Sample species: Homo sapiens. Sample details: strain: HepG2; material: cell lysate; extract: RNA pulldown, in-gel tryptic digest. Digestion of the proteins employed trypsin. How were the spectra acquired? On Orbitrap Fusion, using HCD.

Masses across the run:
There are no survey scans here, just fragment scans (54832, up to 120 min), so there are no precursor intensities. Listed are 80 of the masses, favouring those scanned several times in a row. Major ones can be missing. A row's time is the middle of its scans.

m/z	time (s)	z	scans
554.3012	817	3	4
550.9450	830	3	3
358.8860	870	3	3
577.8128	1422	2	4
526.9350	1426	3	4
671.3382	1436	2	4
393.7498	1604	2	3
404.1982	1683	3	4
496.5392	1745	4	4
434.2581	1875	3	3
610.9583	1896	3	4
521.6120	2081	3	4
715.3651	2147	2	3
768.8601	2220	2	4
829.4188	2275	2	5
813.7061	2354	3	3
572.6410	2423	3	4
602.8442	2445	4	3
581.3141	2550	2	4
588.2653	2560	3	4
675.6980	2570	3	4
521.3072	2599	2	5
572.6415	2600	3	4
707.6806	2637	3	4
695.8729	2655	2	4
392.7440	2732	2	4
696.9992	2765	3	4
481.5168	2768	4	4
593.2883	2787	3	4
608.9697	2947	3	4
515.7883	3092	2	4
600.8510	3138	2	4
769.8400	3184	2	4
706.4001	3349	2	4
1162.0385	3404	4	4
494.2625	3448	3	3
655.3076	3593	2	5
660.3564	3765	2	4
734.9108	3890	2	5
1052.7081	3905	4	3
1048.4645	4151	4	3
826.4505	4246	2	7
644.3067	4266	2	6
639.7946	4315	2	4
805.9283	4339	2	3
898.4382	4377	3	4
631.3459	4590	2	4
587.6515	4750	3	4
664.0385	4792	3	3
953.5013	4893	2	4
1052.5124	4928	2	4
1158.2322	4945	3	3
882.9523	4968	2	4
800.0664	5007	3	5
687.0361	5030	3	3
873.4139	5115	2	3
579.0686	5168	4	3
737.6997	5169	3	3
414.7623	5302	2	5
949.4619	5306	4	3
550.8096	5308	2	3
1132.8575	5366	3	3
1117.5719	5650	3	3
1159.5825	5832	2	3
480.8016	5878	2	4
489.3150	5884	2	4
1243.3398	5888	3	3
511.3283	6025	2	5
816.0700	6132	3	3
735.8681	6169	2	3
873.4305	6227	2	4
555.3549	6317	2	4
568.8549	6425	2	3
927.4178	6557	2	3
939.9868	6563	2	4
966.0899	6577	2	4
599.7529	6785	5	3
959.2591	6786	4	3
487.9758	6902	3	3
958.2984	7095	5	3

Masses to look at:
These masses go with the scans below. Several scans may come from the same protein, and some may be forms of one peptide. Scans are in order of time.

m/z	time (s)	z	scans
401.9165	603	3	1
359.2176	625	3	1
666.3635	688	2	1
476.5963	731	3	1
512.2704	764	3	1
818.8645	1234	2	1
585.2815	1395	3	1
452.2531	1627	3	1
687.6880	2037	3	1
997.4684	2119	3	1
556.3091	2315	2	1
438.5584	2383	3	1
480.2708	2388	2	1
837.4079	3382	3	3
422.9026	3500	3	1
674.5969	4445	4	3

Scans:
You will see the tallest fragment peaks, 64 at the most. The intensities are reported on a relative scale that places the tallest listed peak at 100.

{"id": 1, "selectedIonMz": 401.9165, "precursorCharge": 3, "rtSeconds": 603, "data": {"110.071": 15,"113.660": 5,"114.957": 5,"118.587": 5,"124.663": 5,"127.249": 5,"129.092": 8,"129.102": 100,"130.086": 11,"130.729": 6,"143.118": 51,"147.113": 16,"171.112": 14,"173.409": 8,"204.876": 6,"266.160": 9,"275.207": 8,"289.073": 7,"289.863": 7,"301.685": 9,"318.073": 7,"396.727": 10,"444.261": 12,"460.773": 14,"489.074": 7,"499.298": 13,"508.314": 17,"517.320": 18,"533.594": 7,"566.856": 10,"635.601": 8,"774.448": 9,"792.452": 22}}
Ions assigned:
mz,ion
110.071,immonium H
129.102,y1-H2O
130.086,y1-NH3
143.118,a2
147.113,y1
171.112,b2
266.160,internal HK
275.207,y2
396.727,y7^2
460.773,y8^2
499.298,y4
508.314,y9-H2O^2
517.320,y9^2
566.856,y10^2
792.452,y7
Rank 1: AVLKGVHSHKK
Estimated probability: 0.99

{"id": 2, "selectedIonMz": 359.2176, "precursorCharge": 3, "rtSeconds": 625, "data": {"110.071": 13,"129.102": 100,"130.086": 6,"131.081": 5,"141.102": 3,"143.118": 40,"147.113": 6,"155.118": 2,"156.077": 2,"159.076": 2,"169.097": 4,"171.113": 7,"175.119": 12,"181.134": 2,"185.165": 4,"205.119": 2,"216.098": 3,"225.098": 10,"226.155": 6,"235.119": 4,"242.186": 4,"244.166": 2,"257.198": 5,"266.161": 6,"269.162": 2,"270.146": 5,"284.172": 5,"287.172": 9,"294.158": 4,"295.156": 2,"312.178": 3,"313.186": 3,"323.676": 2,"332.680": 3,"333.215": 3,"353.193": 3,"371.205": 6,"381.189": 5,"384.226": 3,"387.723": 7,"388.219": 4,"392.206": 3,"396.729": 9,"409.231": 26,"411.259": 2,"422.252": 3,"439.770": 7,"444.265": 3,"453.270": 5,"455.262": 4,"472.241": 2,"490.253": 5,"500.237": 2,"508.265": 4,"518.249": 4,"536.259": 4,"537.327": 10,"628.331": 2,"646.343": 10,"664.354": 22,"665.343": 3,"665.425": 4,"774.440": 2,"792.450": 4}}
Compared with scan 1, this peptide measures about 128.10 Da lighter. The peaks in common include that scan's b2 and y1. Shifted by that mass, divided by the ion's charge: scan 1's y4 to 371.205 (y3 here), y7 to 664.354 (y6 here), y7^2 to 332.680 (y6^2 here), y8^2 to 396.729 (y7^2 here), y9^2 to 453.270 (y8^2 here).
Ions assigned:
mz,ion
110.071,immonium H
129.102,y1-H2O
130.086,y1-NH3
143.118,a2
147.113,y1
171.113,b2
226.155,b5-H2O^2
266.161,y2-H2O
284.172,y2
294.158,internal GVH
323.676,y6-H2O^2
332.680,y6^2
353.193,y3-H2O
371.205,y3
381.189,internal GVHS
387.723,y7-H2O^2
388.219,y7-NH3^2
396.729,y7^2
422.252,internal KGVH
444.265,y8-H2O^2
453.270,y8^2
490.253,y4-H2O
508.265,y4
646.343,y6-H2O
664.354,y6
774.440,y7-H2O
792.450,y7
Rank 1: AVLKGVHSHK
Estimated probability: 0.99

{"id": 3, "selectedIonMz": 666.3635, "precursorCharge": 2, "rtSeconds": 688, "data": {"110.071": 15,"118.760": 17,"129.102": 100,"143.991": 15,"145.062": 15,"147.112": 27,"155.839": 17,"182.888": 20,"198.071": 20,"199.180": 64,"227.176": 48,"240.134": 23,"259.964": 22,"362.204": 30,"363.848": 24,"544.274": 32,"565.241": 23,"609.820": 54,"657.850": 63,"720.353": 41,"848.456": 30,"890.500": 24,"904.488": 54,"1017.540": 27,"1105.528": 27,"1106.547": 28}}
Ions assigned:
mz,ion
129.102,y1-H2O
147.112,y1
199.180,a2
227.176,b2
362.204,y3
544.274,y9-H2O^2
609.820,y10^2
657.850,prec-NH3^2
720.353,y6
848.456,y7
1105.528,y9
Rank 1: LLEQKTQESQK
Estimated probability: 0.99

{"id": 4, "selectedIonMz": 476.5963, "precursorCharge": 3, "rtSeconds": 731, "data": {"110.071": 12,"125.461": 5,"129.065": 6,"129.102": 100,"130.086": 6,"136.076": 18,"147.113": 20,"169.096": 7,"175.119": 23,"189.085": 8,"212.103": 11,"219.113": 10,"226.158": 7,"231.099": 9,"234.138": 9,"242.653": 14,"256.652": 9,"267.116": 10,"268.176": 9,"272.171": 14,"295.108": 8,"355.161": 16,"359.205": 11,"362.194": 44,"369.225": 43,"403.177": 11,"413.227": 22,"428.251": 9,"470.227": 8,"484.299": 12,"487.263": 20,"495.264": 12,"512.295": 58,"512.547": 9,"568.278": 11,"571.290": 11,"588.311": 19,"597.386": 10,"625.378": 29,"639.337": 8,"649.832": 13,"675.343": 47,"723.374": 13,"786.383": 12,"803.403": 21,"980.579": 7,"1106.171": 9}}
Ions assigned:
mz,ion
175.119,y1
256.652,b4^2
272.171,y2
359.205,y3
413.227,b3
428.251,internal VLQS
484.299,a4
487.263,y4
495.264,b4-NH3
512.295,b4
571.290,y5-NH3
588.311,y5
597.386,a5
625.378,b5
675.343,y6
786.383,y7-NH3
803.403,y7
Rank 1: QRQVLQSTQSPR
Estimated probability: 0.99

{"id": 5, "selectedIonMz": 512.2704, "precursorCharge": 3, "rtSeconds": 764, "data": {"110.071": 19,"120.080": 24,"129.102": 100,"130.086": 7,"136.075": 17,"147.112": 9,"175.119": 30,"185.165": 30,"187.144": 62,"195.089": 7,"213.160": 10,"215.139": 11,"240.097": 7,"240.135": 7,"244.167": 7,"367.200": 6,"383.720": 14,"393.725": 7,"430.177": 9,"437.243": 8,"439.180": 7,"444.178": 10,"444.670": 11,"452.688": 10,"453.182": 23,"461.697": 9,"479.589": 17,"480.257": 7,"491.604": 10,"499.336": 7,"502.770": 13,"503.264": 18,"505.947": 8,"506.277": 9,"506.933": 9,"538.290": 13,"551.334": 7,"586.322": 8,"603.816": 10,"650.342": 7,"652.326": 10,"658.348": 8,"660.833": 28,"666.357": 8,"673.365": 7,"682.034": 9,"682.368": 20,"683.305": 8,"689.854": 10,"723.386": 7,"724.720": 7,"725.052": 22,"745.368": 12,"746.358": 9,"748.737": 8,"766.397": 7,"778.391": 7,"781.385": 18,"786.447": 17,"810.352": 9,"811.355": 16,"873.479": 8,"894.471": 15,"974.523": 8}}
Ions assigned:
mz,ion
129.102,y1-H2O
130.086,y1-NH3
147.112,y1
187.144,a2
215.139,b2
393.725,y6^2
437.243,y7^2
538.290,y9^2
603.816,y10^2
652.326,y11-NH3^2
660.833,y11^2
786.447,y6
873.479,y7
974.523,y8
Rank 1: TLNMTTSPEEKRK
Estimated probability: 0.99

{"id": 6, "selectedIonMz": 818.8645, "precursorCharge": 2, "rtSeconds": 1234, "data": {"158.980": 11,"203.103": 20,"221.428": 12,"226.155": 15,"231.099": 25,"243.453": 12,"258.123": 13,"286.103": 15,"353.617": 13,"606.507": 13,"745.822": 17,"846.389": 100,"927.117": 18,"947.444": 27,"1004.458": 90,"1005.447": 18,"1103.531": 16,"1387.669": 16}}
Ions assigned:
mz,ion
203.103,a2
231.099,b2
846.389,y8
947.444,y9
1004.458,y10
1103.531,y11
Rank 1: TETDSVGTPQSNGGMR
Estimated probability: 0.90

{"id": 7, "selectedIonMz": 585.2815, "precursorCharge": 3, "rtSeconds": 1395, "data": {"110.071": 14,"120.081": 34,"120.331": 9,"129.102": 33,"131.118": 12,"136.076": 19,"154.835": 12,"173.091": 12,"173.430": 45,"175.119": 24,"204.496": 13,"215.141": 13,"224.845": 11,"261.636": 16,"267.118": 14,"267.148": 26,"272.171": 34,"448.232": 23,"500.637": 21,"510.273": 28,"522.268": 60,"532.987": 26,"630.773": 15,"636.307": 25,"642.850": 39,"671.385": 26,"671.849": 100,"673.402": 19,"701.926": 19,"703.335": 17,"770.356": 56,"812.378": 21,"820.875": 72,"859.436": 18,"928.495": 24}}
Ions assigned:
mz,ion
136.076,immonium Y
175.119,y1
215.141,b2
261.636,y4^2
522.268,y4
636.307,y5
770.356,y13^2
812.378,y14-NH3^2
820.875,y14^2
859.436,b8
Rank 1: ITASRDSQMQNPYSR
Estimated probability: 0.90

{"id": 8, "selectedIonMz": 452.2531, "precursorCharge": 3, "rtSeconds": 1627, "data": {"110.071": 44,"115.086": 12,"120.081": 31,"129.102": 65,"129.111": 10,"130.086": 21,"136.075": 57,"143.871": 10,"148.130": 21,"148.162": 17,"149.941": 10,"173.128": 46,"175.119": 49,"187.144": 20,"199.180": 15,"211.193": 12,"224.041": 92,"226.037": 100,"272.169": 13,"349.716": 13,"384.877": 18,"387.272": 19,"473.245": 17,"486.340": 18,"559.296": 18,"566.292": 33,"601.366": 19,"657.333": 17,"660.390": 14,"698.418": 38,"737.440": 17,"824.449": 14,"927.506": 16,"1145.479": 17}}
Ions assigned:
mz,ion
175.119,y1
349.716,y6^2
387.272,y3
473.245,b4
486.340,y4
601.366,y5
657.333,b6
698.418,y6
Rank 1: SRQTPSPDVVLR
Estimated probability: 0.99

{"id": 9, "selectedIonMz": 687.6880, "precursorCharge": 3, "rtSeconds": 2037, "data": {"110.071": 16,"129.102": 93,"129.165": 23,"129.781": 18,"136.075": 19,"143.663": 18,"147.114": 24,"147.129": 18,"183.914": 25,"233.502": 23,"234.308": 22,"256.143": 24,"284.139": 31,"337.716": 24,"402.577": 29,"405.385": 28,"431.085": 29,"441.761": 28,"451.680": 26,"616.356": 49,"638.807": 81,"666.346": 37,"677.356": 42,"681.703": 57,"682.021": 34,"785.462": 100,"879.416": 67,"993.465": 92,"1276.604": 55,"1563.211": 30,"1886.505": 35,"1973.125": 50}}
Ions assigned:
mz,ion
256.143,internal PW-CO
284.139,internal PW
441.761,b8^2
638.807,y11^2
677.356,y6
682.021,prec-NH3^3
785.462,b7
879.416,y8
993.465,y9
1276.604,y11
Rank 1: RKTGTLQPWNSDSTLNSR
Estimated probability: 0.90

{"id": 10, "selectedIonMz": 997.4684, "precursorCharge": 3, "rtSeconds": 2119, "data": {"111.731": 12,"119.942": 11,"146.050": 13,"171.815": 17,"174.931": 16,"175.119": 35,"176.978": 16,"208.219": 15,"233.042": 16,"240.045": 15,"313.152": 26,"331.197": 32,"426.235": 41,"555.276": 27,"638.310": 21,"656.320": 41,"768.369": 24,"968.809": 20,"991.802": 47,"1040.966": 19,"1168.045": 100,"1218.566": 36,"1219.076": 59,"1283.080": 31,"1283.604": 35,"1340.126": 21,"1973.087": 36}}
Ions assigned:
mz,ion
313.152,b4
331.197,y3
426.235,b5
555.276,b6
638.310,b7-H2O
656.320,b7
991.802,prec-NH3^3
1168.045,y24^2
1218.566,y25^2
1219.076,y25^2 13C
1283.080,y26^2
Rank 1: SPGALETPSAAGSQGNTASQGKEGPYSEPSK
Estimated probability: 0.60
Runners-up: something unlisted 0.40

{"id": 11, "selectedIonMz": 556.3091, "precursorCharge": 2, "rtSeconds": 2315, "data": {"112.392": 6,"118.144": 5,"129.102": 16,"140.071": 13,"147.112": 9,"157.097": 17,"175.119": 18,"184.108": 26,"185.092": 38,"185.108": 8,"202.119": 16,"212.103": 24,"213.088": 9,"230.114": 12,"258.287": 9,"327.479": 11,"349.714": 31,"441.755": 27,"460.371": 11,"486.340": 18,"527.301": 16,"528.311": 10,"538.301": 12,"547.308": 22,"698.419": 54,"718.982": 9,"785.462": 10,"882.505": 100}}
Relative to scan 8, the neutral mass is about 243.13 Da lighter. The peaks in common include that scan's y1, y4, y6 and y6^2. Shifted by that mass: scan 8's b4 to 230.114 (b2 here).
Ions assigned:
mz,ion
157.097,internal PS-CO
175.119,y1
185.092,internal PS
202.119,a2
212.103,b2-H2O
213.088,b2-NH3
230.114,b2
349.714,y6^2
441.755,y8^2
486.340,y4
547.308,prec-H2O^2
698.419,y6
882.505,y8
Rank 1: QTPSPDVVLR
Estimated probability: 0.99

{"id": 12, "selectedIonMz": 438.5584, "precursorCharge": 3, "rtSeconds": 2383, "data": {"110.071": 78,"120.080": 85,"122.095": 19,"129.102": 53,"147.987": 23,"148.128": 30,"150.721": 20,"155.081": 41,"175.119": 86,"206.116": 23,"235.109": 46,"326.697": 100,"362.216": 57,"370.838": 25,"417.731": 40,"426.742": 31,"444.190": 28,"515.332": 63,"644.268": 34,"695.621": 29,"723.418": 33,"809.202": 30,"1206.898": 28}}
Ions assigned:
mz,ion
110.071,immonium H
120.080,immonium F
175.119,y1
326.697,y5^2
362.216,y6^2
417.731,y7-H2O^2
426.742,y7^2
444.190,b4-H2O
515.332,y4
644.268,b6-H2O
723.418,y6
Rank 1: QADFEAHNILR
Estimated probability: 0.99

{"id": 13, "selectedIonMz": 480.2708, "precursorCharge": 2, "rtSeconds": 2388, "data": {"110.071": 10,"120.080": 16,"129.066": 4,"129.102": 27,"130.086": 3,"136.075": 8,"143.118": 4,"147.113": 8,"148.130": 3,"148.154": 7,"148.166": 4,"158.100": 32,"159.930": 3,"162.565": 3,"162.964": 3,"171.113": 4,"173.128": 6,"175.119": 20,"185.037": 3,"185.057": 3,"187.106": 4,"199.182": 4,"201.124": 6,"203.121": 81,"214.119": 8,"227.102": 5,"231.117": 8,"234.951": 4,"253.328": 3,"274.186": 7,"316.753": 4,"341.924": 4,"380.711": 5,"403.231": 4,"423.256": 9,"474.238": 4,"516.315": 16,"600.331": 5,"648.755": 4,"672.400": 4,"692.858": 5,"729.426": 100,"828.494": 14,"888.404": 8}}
Ions assigned:
mz,ion
175.119,y1
203.121,a2
214.119,internal VGG
231.117,b2
403.231,y3
516.315,y4
672.400,y6
729.426,y7
828.494,y8
Rank 1: MVGGVLVER
Estimated probability: 0.99

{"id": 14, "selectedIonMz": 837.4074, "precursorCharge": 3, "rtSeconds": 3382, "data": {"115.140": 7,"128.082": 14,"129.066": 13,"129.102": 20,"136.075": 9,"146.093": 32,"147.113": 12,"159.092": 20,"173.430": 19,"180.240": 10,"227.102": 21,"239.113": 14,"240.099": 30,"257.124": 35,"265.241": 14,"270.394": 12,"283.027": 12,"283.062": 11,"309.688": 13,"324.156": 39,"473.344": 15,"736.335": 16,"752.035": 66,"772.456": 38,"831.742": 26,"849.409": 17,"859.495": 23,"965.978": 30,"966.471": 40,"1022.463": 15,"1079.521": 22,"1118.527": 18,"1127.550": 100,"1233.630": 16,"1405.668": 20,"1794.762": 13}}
Ions assigned:
mz,ion
129.102,y1-H2O
147.113,y1
159.092,immonium W
227.102,internal PE
239.113,b2-H2O
240.099,b2-NH3
257.124,b2
324.156,internal PPE
473.344,y4
752.035,y21^3
772.456,y7
859.495,y8
965.978,y18^2
1127.550,y21^2
1233.630,y12
1405.668,y14
Rank 1: QQPPEPEWIGDGESTSPSDKVVK
Estimated probability: 0.90

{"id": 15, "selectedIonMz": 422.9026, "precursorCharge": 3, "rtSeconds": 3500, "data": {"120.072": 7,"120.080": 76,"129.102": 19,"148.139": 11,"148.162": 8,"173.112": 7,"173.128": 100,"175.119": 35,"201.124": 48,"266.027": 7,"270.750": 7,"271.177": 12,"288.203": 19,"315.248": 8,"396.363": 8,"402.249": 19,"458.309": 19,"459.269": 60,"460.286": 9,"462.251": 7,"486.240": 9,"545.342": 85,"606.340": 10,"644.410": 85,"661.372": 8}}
Ions assigned:
mz,ion
120.080,immonium F
175.119,y1
271.177,y2-NH3
288.203,y2
402.249,y3
459.269,y4
460.286,b4
606.340,y5
661.372,b6
Rank 1: KLAFSNFGNLR
Estimated probability: 0.99

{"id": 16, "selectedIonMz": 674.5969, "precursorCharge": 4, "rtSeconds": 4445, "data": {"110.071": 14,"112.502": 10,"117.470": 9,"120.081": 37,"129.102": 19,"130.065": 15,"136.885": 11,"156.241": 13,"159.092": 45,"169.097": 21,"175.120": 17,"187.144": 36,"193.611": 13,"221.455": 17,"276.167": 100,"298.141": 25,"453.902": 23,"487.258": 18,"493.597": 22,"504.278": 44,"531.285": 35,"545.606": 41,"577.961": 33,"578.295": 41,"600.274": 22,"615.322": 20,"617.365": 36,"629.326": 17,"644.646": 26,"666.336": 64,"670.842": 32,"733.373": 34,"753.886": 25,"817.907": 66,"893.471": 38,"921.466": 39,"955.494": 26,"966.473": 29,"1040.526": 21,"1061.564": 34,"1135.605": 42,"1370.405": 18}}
Ions assigned:
mz,ion
110.071,immonium H
120.081,b2-NH3^2
169.097,internal PA
175.120,y1
276.167,y2
298.141,internal EPA
504.278,y4
531.285,y9^2
545.606,b15^3
577.961,b16^3
578.295,b16^3 13C
617.365,y5
629.326,b12^2
644.646,b18^3
670.842,b13-H2O^2
817.907,b15^2
893.471,y7
966.473,b18^2
1061.564,y9
Rank 1: VRVSGQGLHEGHTFEPAEFIIDTR
Estimated probability: 0.90

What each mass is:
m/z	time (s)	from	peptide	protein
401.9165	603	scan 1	AVLKGVHSHKK	RPL23A
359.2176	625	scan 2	AVLKGVHSHK	RPL23A
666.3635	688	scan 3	LLEQKTQESQK	ZNF207
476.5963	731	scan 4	QRQVLQSTQSPR	PALM2AKAP2
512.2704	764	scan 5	TLNMTTSPEEKRK	GMPS
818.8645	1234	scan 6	TETDSVGTPQSNGGMR	RACGAP1
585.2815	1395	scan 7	ITASRDSQMQNPYSR	MUC13
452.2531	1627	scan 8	SRQTPSPDVVLR	LIMCH1
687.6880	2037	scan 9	RKTGTLQPWNSDSTLNSR	RACGAP1
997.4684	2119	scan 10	SPGALETPSAAGSQGNTASQGKEGPYSEPSK (uncertain)	PALM2AKAP2, if the peptide is right
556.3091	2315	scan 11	QTPSPDVVLR	LIMCH1
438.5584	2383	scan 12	QADFEAHNILR	GMPS
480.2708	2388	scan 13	MVGGVLVER	PFDN2
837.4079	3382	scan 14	QQPPEPEWIGDGESTSPSDKVVK	ABCF1
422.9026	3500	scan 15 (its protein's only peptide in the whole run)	KLAFSNFGNLR	PPFIBP1 (rests on one peptide)
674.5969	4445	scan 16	VRVSGQGLHEGHTFEPAEFIIDTR	FLNA

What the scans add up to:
- Scans 1 and 2: 2 peptides of Large ribosomal subunit protein uL23 (RPL23A, P62750). These scans cover residues 27-37 of its 156 residues.
- Scans 5 and 12: 2 peptides of GMP synthase [glutamine-hydrolyzing] (GMPS, P49915). These scans cover residues 326-338 and 590-600 of its 693 residues.
- Scans 6 and 9: 2 peptides of Rac GTPase-activating protein 1 (RACGAP1, Q9H0H5). These scans cover residues 247-264 and 270-285 of its 632 residues.
- Scans 8 and 11: 2 peptides of LIM and calponin homology domains-containing protein 1 (LIMCH1, Q9UPQ0). These scans cover residues 212-223 of its 1083 residues.